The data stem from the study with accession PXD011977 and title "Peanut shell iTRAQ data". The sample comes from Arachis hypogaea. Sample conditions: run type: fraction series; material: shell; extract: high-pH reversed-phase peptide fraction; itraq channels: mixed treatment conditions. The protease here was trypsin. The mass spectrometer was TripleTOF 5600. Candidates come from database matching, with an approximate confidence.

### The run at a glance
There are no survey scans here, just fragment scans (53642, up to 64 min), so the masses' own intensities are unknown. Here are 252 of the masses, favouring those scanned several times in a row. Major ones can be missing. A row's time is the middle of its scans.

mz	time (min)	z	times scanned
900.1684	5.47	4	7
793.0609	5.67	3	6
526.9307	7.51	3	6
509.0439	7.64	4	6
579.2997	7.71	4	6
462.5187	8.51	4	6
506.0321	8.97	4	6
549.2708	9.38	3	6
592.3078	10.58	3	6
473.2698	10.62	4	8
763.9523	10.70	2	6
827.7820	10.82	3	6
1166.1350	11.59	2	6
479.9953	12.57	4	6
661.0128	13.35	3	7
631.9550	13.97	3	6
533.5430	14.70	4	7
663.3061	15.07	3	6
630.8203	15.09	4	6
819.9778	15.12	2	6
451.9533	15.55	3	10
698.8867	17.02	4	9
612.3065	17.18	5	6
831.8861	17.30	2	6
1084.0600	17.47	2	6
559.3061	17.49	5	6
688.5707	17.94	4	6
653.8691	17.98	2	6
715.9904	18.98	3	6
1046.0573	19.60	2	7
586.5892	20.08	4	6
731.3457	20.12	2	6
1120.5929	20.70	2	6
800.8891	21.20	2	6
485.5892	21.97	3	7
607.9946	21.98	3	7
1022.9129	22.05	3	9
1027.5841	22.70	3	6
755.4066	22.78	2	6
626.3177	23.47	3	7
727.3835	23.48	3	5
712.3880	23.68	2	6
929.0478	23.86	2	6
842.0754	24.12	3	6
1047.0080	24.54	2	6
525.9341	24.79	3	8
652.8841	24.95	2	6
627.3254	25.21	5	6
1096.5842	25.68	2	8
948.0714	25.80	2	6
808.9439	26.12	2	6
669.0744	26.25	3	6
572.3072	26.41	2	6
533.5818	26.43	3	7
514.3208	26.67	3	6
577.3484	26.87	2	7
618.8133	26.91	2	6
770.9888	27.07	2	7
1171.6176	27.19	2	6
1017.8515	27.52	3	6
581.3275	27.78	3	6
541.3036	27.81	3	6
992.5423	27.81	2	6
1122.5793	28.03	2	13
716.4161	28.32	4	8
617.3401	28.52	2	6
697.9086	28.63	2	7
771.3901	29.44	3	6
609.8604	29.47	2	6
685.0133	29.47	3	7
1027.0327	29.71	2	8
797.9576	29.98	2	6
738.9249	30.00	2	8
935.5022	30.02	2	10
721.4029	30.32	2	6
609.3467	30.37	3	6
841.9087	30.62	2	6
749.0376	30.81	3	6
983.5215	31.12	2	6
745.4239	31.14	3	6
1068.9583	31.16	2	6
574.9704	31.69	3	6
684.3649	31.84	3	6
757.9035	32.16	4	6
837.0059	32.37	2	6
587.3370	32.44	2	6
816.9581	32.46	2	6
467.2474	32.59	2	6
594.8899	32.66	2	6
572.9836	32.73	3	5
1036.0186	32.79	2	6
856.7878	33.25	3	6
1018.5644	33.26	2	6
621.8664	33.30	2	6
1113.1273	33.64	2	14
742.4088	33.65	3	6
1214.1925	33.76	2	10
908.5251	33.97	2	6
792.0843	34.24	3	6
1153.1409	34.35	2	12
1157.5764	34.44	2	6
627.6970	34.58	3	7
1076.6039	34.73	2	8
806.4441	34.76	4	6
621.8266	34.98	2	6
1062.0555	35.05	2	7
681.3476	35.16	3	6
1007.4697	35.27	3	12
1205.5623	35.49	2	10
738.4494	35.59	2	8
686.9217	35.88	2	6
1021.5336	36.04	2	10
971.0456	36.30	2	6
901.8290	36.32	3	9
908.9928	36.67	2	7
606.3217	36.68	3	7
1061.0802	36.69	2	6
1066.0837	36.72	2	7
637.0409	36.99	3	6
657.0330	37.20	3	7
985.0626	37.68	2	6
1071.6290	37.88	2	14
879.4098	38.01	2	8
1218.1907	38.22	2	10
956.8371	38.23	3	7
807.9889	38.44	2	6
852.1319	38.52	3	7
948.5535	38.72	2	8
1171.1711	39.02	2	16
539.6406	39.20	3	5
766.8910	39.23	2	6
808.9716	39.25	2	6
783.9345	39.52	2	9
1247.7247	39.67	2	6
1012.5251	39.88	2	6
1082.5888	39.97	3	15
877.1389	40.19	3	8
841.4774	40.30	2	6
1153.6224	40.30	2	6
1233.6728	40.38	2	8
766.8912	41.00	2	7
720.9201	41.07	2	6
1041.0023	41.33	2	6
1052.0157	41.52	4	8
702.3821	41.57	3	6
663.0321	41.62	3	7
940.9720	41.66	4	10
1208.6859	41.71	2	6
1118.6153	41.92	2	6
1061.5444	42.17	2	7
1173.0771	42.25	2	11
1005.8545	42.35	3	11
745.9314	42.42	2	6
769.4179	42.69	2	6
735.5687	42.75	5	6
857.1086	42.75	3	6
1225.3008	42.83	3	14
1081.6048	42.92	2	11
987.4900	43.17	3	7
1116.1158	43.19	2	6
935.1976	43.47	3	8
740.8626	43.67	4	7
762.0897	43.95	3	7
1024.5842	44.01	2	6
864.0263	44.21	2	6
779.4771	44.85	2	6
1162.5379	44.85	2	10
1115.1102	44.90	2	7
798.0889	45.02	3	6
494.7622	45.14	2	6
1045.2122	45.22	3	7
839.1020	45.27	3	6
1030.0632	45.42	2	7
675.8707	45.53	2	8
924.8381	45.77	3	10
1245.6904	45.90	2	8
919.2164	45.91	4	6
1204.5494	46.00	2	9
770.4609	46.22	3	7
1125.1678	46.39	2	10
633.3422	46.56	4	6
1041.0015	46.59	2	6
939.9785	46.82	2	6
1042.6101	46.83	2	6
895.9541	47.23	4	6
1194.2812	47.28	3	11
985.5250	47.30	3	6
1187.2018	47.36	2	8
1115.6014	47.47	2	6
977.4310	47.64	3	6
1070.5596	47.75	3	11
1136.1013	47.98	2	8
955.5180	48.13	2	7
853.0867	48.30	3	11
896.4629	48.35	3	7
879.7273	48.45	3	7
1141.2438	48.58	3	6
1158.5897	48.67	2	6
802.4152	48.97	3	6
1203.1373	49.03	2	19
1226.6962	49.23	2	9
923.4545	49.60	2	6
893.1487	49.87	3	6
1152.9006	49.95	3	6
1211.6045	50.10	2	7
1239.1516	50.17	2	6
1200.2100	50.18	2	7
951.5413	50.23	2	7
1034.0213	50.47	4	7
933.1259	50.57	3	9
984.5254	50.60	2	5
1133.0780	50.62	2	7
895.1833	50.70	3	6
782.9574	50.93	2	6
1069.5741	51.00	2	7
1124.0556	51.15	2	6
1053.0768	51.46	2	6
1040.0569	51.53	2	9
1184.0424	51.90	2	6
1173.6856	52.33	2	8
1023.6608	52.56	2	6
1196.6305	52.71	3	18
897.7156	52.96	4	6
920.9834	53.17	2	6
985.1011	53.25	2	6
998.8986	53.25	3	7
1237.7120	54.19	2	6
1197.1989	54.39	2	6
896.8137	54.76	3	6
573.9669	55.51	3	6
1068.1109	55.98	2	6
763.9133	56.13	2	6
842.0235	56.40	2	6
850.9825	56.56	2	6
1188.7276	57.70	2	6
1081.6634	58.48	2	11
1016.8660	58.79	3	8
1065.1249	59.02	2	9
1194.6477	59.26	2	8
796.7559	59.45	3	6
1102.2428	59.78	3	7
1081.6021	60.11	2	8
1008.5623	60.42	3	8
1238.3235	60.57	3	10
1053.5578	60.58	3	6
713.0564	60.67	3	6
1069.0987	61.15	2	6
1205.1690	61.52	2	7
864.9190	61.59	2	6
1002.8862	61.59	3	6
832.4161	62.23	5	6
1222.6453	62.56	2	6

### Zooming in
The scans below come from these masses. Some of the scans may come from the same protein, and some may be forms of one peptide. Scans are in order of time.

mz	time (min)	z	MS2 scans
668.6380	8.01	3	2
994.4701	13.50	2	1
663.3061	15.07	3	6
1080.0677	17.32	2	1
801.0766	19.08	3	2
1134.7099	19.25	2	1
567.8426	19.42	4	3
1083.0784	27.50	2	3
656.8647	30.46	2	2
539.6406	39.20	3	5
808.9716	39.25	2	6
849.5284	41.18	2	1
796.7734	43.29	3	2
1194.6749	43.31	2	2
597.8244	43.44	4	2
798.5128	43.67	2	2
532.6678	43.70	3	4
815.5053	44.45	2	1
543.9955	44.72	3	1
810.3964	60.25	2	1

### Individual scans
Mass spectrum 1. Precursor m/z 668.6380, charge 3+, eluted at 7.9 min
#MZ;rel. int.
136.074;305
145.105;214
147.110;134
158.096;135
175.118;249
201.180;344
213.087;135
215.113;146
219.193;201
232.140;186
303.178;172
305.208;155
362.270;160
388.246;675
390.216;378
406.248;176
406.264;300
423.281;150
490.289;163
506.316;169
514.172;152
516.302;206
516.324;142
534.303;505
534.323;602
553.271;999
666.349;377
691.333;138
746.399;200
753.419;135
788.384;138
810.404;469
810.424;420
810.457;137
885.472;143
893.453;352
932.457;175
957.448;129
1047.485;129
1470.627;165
Candidate sequences:
- (itraq8)-TQPN(deam)GEDM(ox)GSLYSAGR - 98%
Protein: Tyrosinase copper-binding domain-containing protein (Ahy_A03g011634, A0A445DRA1)
Peak annotations: y1 at 175.118, y2 at 232.140, y3 at 303.178, y4 at 390.216, y5 at 553.271, y6 at 666.349, y8 at 810.404, y9 at 957.448, y14 at 1470.627, b1 at 406.264, b2 at 534.323, b4 at 746.399, b6 at 932.457, b7 at 1047.485, y2-NH3 at 215.113, y9-CH4SO at 893.453, b2-H2O at 516.302, a2 at 506.316, PN(deam) internal at 213.087, Imm-Y at 136.074

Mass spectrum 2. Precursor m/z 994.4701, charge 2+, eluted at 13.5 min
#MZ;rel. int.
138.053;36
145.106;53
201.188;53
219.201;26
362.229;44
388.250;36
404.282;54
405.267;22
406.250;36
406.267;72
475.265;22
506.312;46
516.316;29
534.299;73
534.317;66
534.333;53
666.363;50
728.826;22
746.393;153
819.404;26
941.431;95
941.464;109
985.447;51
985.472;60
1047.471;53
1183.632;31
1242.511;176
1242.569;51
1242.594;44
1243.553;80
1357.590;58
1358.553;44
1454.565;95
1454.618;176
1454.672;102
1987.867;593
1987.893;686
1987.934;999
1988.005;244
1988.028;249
Compared with scan 1, this peptide measures about 15.97 Da lighter. Shared peaks include scan 1's b1, b2, b4, b7 and y6. Shifted by that mass: that scan's y9 to 941.464.
Candidate sequences:
- (itraq8)-TQPN(deam)GEDMGSLYSAGR - 75%
Protein: Tyrosinase copper-binding domain-containing protein (Ahy_A03g011634, A0A445DRA1), if the peptide is right
Peak annotations: y6 at 666.363, y9 at 941.464, y13 at 1357.590, y14 at 1454.618, b1 at 406.267, b2 at 534.317, b4 at 746.393, b7 at 1047.471, b2-H2O at 516.316, precursor-H2O^2 at 985.472, precursor at 1987.934

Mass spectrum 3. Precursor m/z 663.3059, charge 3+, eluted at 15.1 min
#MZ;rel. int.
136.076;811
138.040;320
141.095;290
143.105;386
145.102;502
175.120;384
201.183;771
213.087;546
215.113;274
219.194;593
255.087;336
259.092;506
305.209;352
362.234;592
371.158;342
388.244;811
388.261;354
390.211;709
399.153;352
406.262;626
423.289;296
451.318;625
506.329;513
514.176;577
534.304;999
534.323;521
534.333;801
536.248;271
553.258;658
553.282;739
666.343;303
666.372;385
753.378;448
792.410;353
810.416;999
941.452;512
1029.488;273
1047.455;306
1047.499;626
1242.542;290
Relative to scan 1, this peptide measures about 16.00 Da lighter. Recurring here: scan 1's b1, b2, b7, y1, y4, y5 and y8. Moved by the same mass: scan 1's y9 to 941.452.
Candidate sequences:
- (itraq8)-TQPN(deam)GEDMGSLYSAGR - 95%
Protein: Tyrosinase copper-binding domain-containing protein (Ahy_A03g011634, A0A445DRA1)
Peak annotations: y1 at 175.120, y4 at 390.211, y5 at 553.282, y7 at 753.378, y8 at 810.416, y9 at 941.452, y12 at 1242.542, b1 at 406.262, b2 at 534.323, b7 at 1047.499, y2-NH3 at 215.113, y5-NH3 at 536.248, y8-H2O at 792.410, b7-H2O at 1029.488, a2 at 506.329, PN(deam) internal at 213.087, PN(deam)GE internal at 399.153, Imm-Y at 136.076

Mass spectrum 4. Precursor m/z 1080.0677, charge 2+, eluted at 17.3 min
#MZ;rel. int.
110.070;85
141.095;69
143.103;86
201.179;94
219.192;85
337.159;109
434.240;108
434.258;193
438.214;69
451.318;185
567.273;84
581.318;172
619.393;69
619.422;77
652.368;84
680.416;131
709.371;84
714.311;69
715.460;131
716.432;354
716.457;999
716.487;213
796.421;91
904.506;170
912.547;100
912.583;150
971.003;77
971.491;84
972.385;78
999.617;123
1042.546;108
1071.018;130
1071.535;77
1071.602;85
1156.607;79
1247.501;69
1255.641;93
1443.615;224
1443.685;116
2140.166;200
Candidate sequences:
- (itraq8)-EFAGSFVNVSHTQK(itraq8) - 99%
Protein: Tyrosinase copper-binding domain-containing protein (Ahy_A03g011634, A0A445DRA1)
Peak annotations: y1 at 451.318, y3 at 680.416, y5 at 904.506, b1 at 434.258, b2 at 581.318, b3 at 652.368, b4 at 709.371, b5 at 796.421, b7 at 1042.546, b8 at 1156.607, b9 at 1255.641, Imm-H at 110.070

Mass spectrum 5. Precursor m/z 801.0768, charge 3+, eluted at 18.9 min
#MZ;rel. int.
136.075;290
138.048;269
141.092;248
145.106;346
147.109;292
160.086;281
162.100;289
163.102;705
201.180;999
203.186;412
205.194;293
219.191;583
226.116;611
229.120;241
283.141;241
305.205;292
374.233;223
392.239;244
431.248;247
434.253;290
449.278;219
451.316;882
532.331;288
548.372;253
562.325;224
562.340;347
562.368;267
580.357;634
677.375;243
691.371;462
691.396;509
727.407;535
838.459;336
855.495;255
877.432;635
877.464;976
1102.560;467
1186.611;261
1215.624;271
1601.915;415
Candidate sequences:
- (itraq8)-SGIEQ(deam)GPQIDSEQFEK(itraq8) - 95%
Protein: aldehyde dehydrogenase (NAD(+)) (Ahy_B03g062736, A0A444ZVP7)
Peak annotations: y1 at 451.316, y2 at 580.357, y4 at 855.495, y7 at 1186.611, b1 at 392.239, b3 at 562.340, b4 at 691.396, b6 at 877.464, b8 at 1102.560, y4-NH3 at 838.459, b2-H2O at 431.248, GPQ internal at 283.141

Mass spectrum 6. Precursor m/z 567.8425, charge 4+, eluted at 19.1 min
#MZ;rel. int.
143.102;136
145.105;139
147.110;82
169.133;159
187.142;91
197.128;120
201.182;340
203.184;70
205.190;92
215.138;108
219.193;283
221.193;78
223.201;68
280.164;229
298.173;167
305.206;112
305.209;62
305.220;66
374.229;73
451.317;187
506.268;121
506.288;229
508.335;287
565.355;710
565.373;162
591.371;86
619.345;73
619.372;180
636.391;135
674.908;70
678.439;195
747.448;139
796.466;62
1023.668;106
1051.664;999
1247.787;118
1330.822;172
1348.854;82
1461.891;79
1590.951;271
Candidate sequences:
- (itraq8)-SNLK(itraq8)PVTLELGGK(itraq8) - 99%
Protein: aldehyde dehydrogenase (NAD(+)) (Ahy_B03g062736, A0A444ZVP7)
Peak annotations: y1 at 451.317, y2 at 508.335, y3 at 565.355, y4 at 678.439, b2 at 506.288, b3 at 619.372, b4 at 1051.664, b6 at 1247.787, b7 at 1348.854, b7^2 at 674.908, b8 at 1461.891, b9 at 1590.951, b7-H2O at 1330.822, a3 at 591.371, a4 at 1023.668, PV-CO internal at 169.133, TL-CO internal at 187.142, PV internal at 197.128, TL internal at 215.138, PVT-H2O internal at 280.164, PVT internal at 298.173, cleaved tag at 305.209

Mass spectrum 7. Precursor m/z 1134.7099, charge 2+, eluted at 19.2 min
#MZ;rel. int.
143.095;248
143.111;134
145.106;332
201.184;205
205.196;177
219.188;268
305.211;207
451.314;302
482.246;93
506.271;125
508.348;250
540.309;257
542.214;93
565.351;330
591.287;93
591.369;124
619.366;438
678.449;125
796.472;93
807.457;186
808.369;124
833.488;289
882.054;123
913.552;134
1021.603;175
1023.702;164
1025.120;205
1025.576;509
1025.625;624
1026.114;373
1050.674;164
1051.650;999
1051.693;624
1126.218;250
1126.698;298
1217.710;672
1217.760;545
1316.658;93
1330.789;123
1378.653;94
The same neutral mass as scan 6, in a different charge state and at about the same time. The peaks in common include that scan's b3, y1, y2, y3 and y4.
Candidate sequences:
- (itraq8)-SNLK(itraq8)PVTLELGGK(itraq8) - 99%
Protein: aldehyde dehydrogenase (NAD(+)) (Ahy_B03g062736, A0A444ZVP7)
Peak annotations: y1 at 451.314, y2 at 508.348, y3 at 565.351, y4 at 678.449, y7 at 1021.603, y9 at 1217.760, y11^2 at 882.054, b3 at 619.366, b4 at 1051.693, a3 at 591.369, cleaved tag at 305.211

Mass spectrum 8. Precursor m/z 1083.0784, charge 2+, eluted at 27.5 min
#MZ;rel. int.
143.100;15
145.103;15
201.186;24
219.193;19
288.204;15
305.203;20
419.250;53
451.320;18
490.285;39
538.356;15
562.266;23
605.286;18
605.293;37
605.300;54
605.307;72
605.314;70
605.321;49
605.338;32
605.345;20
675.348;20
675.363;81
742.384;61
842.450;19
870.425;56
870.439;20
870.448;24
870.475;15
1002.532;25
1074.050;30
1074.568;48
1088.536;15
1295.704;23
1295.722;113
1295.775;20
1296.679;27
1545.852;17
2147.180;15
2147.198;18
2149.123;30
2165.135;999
Candidate sequences:
- (itraq8)-NAN(deam)HQPPVLVDLSWNR - 85%
Protein: Tyrosinase copper-binding domain-containing protein (Ahy_A03g011634, A0A445DRA1)
Peak annotations: y4 at 562.266, y5 at 675.363, y8 at 1002.532, y11 at 1295.704, b1 at 419.250, b2 at 490.285, b3 at 605.321, b4 at 742.384, b5 at 870.439, precursor-H2O^2 at 1074.050, precursor-NH3^2 at 1074.568, precursor at 2165.135

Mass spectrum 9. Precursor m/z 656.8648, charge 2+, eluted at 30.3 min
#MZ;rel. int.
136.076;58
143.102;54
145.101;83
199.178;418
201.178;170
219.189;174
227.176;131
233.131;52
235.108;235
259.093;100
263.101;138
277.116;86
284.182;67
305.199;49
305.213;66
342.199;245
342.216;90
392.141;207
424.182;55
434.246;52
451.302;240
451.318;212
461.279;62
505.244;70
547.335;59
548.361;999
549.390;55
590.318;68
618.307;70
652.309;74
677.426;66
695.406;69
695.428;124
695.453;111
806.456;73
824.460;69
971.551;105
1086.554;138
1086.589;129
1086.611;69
Candidate sequences:
- IIDFEFPK(itraq8) - 98%
Protein: Tyrosinase copper-binding domain-containing protein (Ahy_A03g011634, A0A445DRA1)
Peak annotations: y1 at 451.318, y2 at 548.361, y3 at 695.428, y5 at 971.551, y6 at 1086.589, b2 at 227.176, b3 at 342.199, b5 at 618.307, y3-H2O at 677.426, y4-H2O at 806.456, a2 at 199.178, a5 at 590.318, DF-CO internal at 235.108, DF internal at 263.101, FE internal at 277.116, DFE internal at 392.141, FEF internal at 424.182, cleaved tag at 305.213

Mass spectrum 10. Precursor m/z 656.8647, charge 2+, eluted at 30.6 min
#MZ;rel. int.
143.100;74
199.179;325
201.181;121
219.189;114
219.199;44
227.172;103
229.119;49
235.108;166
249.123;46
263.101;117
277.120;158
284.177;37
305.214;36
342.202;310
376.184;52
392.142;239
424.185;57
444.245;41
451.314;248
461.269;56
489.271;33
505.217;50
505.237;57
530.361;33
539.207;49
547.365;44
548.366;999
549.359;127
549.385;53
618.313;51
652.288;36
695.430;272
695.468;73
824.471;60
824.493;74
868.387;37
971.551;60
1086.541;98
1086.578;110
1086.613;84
Same precursor as scan 9 and at about the same time. Shared peaks include scan 9's b2, b3, b5, y1, y2, y3, y5 and y6.
Candidate sequences:
- IIDFEFPK(itraq8) - 99%
Protein: Tyrosinase copper-binding domain-containing protein (Ahy_A03g011634, A0A445DRA1)
Peak annotations: y1 at 451.314, y2 at 548.366, y3 at 695.430, y4 at 824.471, y5 at 971.551, y6 at 1086.578, b2 at 227.172, b3 at 342.202, b4 at 489.271, b5 at 618.313, y2-H2O at 530.361, a2 at 199.179, ID internal at 229.119, DF-CO internal at 235.108, DF internal at 263.101, IDF internal at 376.184, DFE internal at 392.142, FEF internal at 424.185, DFEF internal at 539.207, cleaved tag at 305.214

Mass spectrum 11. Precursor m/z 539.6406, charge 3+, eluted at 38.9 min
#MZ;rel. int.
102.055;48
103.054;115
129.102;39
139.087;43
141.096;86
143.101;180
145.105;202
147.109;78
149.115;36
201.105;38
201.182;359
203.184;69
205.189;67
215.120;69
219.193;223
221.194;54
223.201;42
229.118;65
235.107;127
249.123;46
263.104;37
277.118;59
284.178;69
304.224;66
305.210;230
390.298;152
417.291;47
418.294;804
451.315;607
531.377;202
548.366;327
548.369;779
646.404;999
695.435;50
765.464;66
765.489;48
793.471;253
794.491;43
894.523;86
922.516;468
Against scan 9, the neutral mass is about 304.18 Da heavier. Shared peaks include scan 9's y1, y2 and y3.
Candidate sequences:
- (itraq8)-IIDFEFPK(itraq8) - 99%
Protein: Tyrosinase copper-binding domain-containing protein (Ahy_A03g011634, A0A445DRA1)
Peak annotations: y1 at 451.315, y2 at 548.369, y3 at 695.435, b1 at 418.294, b2 at 531.377, b3 at 646.404, b4 at 793.471, b5 at 922.516, a1 at 390.298, a5 at 894.523, ID internal at 229.118, FE-CO internal at 249.123, FE internal at 277.118, Imm-E at 102.055, cleaved tag at 305.210

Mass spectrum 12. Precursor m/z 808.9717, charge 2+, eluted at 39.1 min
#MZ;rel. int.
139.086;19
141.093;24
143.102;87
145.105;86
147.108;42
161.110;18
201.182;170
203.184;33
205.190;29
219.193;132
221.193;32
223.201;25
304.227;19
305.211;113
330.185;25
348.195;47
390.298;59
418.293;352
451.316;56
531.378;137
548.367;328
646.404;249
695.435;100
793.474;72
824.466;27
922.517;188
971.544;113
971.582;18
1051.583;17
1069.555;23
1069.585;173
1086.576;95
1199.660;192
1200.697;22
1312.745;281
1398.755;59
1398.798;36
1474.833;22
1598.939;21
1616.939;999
Same neutral mass as scan 11, at another charge and at about the same time. Recurring here: that scan's b1, b2, b3, b4, b5, y1, y2 and y3.
Candidate sequences:
- (itraq8)-IIDFEFPK(itraq8) - 99%
Protein: Tyrosinase copper-binding domain-containing protein (Ahy_A03g011634, A0A445DRA1)
Peak annotations: y1 at 451.316, y2 at 548.367, y3 at 695.435, y4 at 824.466, y5 at 971.544, y6 at 1086.576, y7 at 1199.660, b1 at 418.293, b2 at 531.378, b3 at 646.404, b4 at 793.474, b5 at 922.517, b6 at 1069.585, y6-NH3 at 1069.555, b6-H2O at 1051.583, a1 at 390.298, precursor at 1616.939, cleaved tag at 305.211

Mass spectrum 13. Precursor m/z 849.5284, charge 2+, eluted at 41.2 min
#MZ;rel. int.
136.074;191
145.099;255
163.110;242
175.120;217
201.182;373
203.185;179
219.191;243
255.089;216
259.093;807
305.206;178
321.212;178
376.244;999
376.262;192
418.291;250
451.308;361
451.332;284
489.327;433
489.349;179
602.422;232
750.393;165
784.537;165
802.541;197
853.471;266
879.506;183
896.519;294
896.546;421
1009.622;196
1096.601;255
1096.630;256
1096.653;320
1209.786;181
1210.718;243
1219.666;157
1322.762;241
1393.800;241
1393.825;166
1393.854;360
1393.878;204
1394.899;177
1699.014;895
Candidate sequences:
- (itraq8)-AIISLPVIGQNLR - 99%
Protein: C3HC-type domain-containing protein (Ahy_A01g000312, A0A445EK61)
Peak annotations: y1 at 175.120, y8 at 896.546, y9 at 1009.622, y10 at 1096.653, b3 at 602.422, b5 at 802.541, y8-NH3 at 879.506, b5-H2O at 784.537, b11-NH3 at 1393.854

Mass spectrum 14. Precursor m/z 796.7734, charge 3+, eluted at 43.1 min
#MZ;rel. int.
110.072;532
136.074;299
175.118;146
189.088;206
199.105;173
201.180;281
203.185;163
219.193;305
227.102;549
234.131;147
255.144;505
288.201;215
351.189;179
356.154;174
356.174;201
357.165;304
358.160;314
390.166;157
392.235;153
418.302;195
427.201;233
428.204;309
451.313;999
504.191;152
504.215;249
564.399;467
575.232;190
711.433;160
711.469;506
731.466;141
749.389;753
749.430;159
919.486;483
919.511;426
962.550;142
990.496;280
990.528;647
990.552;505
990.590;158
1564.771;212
Candidate sequences:
- (itraq8)-SLEDLGAPEYNAIFLK(itraq8) - 90%
Protein: MI domain-containing protein (Ahy_B01g054119, A0A445ATC1)
Peak annotations: y1 at 451.313, y2 at 564.399, y3 at 711.469, b1 at 392.235, b4 at 749.389, b6 at 919.511, b7 at 990.552, b12 at 1564.771, y15-NH3^2 at 990.528, LED internal at 358.160, PEY internal at 390.166, Imm-Y at 136.074

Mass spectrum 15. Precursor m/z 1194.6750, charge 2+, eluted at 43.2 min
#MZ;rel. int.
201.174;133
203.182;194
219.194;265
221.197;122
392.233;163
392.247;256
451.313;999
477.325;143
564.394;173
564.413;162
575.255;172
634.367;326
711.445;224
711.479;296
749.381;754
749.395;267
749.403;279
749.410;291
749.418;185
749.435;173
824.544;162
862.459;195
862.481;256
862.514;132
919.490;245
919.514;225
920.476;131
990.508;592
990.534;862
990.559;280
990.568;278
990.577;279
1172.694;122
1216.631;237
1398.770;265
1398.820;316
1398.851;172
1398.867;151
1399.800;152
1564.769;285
The same neutral mass as scan 14, in a different charge state and at about the same time. The peaks in common include scan 14's b4, b6, b7, b12, y1, y2 and y3.
Candidate sequences:
- (itraq8)-SLEDLGAPEYNAIFLK(itraq8) - 99%
Protein: MI domain-containing protein (Ahy_B01g054119, A0A445ATC1)
Peak annotations: y1 at 451.313, y2 at 564.394, y3 at 711.479, y4 at 824.544, y7 at 1172.694, y9 at 1398.770, b1 at 392.247, b3 at 634.367, b4 at 749.395, b5 at 862.481, b6 at 919.514, b7 at 990.534, b9 at 1216.631, b12 at 1564.769, a2 at 477.325

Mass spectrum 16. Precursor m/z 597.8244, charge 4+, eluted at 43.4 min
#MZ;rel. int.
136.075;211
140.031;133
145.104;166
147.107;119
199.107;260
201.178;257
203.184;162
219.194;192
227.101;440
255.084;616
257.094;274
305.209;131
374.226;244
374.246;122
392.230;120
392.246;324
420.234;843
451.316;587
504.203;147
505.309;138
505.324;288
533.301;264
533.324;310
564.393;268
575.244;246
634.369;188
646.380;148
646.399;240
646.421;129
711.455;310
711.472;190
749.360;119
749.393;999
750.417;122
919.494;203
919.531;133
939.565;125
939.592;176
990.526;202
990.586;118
The same neutral mass as scan 14, in a different charge state and at about the same time. The peaks in common include that scan's b4, b6, y1, y2 and y3.
Candidate sequences:
- (itraq8)-SLEDLGAPEYNAIFLK(itraq8) - 99%
Protein: MI domain-containing protein (Ahy_B01g054119, A0A445ATC1)
Peak annotations: y1 at 451.316, y2 at 564.393, y3 at 711.472, b1 at 392.246, b2 at 505.324, b3 at 634.369, b4 at 749.393, b6 at 919.494, b7 at 990.526, PEYN internal at 504.203, PEYNA internal at 575.244, Imm-Y at 136.075, cleaved tag at 305.209

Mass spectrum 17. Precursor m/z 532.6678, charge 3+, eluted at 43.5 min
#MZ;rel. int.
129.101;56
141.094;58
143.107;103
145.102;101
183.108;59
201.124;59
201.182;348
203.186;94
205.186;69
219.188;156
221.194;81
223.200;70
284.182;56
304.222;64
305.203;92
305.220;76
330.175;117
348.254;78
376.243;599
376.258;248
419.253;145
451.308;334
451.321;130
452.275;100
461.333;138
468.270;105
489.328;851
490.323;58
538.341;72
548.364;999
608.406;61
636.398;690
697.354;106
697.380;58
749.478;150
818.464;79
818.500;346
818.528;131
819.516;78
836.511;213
Candidate sequences:
- (itraq8)-ALFLSLVPK(itraq8) - 99%
Protein: MI domain-containing protein (Ahy_B01g054119, A0A445ATC1)
Peak annotations: y1 at 451.308, y2 at 548.364, b1 at 376.243, b2 at 489.328, b3 at 636.398, b4 at 749.478, b5 at 836.511, b5-H2O at 818.500, a1 at 348.254, a2 at 461.333, a3 at 608.406

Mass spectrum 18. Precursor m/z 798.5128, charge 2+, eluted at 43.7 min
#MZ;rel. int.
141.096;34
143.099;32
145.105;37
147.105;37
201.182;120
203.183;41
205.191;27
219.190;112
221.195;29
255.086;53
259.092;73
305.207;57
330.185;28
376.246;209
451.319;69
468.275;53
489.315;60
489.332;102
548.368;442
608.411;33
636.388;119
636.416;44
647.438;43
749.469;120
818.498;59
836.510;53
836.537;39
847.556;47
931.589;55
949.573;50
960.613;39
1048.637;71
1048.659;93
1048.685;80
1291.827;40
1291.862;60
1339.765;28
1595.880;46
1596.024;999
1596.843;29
The same neutral mass as scan 17, in a different charge state and at about the same time. Shared peaks include that scan's b1, b2, b5, y1 and y2.
Candidate sequences:
- (itraq8)-ALFLSLVPK(itraq8) - 99%
Protein: MI domain-containing protein (Ahy_B01g054119, A0A445ATC1)
Peak annotations: y1 at 451.319, y2 at 548.368, y3 at 647.438, y5 at 847.556, b1 at 376.246, b2 at 489.332, b5 at 836.510, b7 at 1048.659, b5-H2O at 818.498, b6-H2O at 931.589, a3 at 608.411, precursor at 1596.024

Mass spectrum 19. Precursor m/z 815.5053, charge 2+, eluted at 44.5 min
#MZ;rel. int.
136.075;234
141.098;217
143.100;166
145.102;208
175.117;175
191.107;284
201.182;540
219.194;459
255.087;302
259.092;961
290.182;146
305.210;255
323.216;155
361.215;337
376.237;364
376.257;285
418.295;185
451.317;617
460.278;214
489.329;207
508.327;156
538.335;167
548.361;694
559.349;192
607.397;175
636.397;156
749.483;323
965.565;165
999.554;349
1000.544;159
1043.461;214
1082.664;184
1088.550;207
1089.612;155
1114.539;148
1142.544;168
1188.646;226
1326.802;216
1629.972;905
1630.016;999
Candidate sequences:
- (itraq8)-ALFLSFVPK(itraq8) - 99%
Protein: a variant or close relative of MI domain-containing protein (Ahy_B01g054119, A0A445ATC1)
Peak annotations: y1 at 451.317, y2 at 548.361, b1 at 376.257, b2 at 489.329, b3 at 636.397, b4 at 749.483, b7 at 1082.664, b6-H2O at 965.565, precursor at 1630.016, cleaved tag at 305.210

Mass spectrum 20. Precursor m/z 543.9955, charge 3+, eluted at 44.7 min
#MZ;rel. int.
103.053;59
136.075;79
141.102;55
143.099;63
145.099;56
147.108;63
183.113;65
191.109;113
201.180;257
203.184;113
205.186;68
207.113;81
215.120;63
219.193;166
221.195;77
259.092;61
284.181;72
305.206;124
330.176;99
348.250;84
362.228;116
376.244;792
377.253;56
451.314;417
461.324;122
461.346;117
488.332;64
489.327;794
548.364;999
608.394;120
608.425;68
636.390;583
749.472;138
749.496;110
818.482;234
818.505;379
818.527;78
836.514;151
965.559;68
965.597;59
Same neutral mass as scan 19, at another charge and at about the same time. Shared peaks include that scan's b2, b3, b4, y1 and y2.
Candidate sequences:
- (itraq8)-ALFLSFVPK(itraq8) - 99%
Protein: a variant or close relative of MI domain-containing protein (Ahy_B01g054119, A0A445ATC1)
Peak annotations: y1 at 451.314, y2 at 548.364, b1 at 376.244, b2 at 489.327, b3 at 636.390, b4 at 749.472, b5 at 836.514, b5-H2O at 818.505, b6-H2O at 965.559, a1 at 348.250, a3 at 608.394

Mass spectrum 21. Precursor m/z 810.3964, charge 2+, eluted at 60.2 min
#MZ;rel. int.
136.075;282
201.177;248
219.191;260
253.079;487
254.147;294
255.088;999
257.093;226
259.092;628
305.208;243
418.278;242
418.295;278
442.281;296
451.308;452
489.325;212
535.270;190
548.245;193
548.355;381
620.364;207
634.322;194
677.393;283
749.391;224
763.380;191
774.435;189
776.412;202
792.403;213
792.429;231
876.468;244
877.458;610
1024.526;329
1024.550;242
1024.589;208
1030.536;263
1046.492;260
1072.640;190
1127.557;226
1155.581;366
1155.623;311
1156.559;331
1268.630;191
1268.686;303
Candidate sequences:
- (itraq8)-AMRELPDDDPR selected as M+1 - 30%
Protein: Tyrosinase copper-binding domain-containing protein (Ahy_A03g011634, A0A445DRA1), if the peptide is right
Peak annotations: b4 at 792.429, b4-H2O at 774.435

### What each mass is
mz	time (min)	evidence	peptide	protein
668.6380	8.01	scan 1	(itraq8)-TQPN(deam)GEDM(ox)GSLYSAGR	Tyrosinase copper-binding domain-containing protein (A0A445DRA1)
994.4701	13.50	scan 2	(itraq8)-TQPN(deam)GEDMGSLYSAGR (uncertain)	Tyrosinase copper-binding domain-containing protein (A0A445DRA1), if the peptide is right
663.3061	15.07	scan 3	(itraq8)-TQPN(deam)GEDMGSLYSAGR	Tyrosinase copper-binding domain-containing protein (A0A445DRA1)
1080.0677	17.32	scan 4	(itraq8)-EFAGSFVNVSHTQK(itraq8)	Tyrosinase copper-binding domain-containing protein (A0A445DRA1)
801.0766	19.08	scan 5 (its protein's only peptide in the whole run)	(itraq8)-SGIEQ(deam)GPQIDSEQFEK(itraq8)	aldehyde dehydrogenase (NAD(+)) (A0A444ZVP7) (rests on one peptide)
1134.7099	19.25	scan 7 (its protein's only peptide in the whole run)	(itraq8)-SNLK(itraq8)PVTLELGGK(itraq8)	aldehyde dehydrogenase (NAD(+)) (A0A444ZVP7) (rests on one peptide)
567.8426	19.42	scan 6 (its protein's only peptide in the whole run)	(itraq8)-SNLK(itraq8)PVTLELGGK(itraq8)	aldehyde dehydrogenase (NAD(+)) (A0A444ZVP7) (rests on one peptide)
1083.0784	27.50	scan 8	(itraq8)-NAN(deam)HQPPVLVDLSWNR	Tyrosinase copper-binding domain-containing protein (A0A445DRA1)
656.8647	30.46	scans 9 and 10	IIDFEFPK(itraq8)	Tyrosinase copper-binding domain-containing protein (A0A445DRA1)
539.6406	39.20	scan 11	(itraq8)-IIDFEFPK(itraq8)	Tyrosinase copper-binding domain-containing protein (A0A445DRA1)
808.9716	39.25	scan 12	(itraq8)-IIDFEFPK(itraq8)	Tyrosinase copper-binding domain-containing protein (A0A445DRA1)
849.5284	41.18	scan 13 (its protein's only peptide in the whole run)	(itraq8)-AIISLPVIGQNLR	C3HC-type domain-containing protein (A0A445EK61) (rests on one peptide)
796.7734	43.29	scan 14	(itraq8)-SLEDLGAPEYNAIFLK(itraq8)	MI domain-containing protein (A0A445ATC1)
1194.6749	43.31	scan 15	(itraq8)-SLEDLGAPEYNAIFLK(itraq8)	MI domain-containing protein (A0A445ATC1)
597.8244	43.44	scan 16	(itraq8)-SLEDLGAPEYNAIFLK(itraq8)	MI domain-containing protein (A0A445ATC1)
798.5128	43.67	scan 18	(itraq8)-ALFLSLVPK(itraq8)	MI domain-containing protein (A0A445ATC1)
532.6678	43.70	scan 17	(itraq8)-ALFLSLVPK(itraq8)	MI domain-containing protein (A0A445ATC1)
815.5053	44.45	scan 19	(itraq8)-ALFLSFVPK(itraq8)	a variant or close relative of MI domain-containing protein (A0A445ATC1)
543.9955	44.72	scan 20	(itraq8)-ALFLSFVPK(itraq8)	a variant or close relative of MI domain-containing protein (A0A445ATC1)
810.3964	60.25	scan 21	(itraq8)-AMRELPDDDPR selected as M+1 (only a guess)	Tyrosinase copper-binding domain-containing protein (A0A445DRA1), if the peptide is right

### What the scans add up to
- Scans 1, 3, 4, 8, 9, 10, 11 and 12: 4 peptides of Tyrosinase copper-binding domain-containing protein (Ahy_A03g011634, A0A445DRA1). These scans cover residues 113-120, 248-263, 328-343 and 505-518 of its 571 residues. Scans 2 and 21 may belong here too.
- Scans 5, 6 and 7: 2 peptides of aldehyde dehydrogenase (NAD(+)) (Ahy_B03g062736, A0A444ZVP7). These scans cover residues 323-335 and 400-415 of its 564 residues.
- Scans 14, 15, 16, 17, 18, 19 and 20: 3 peptides of MI domain-containing protein (Ahy_B01g054119, A0A445ATC1) or of its close relatives.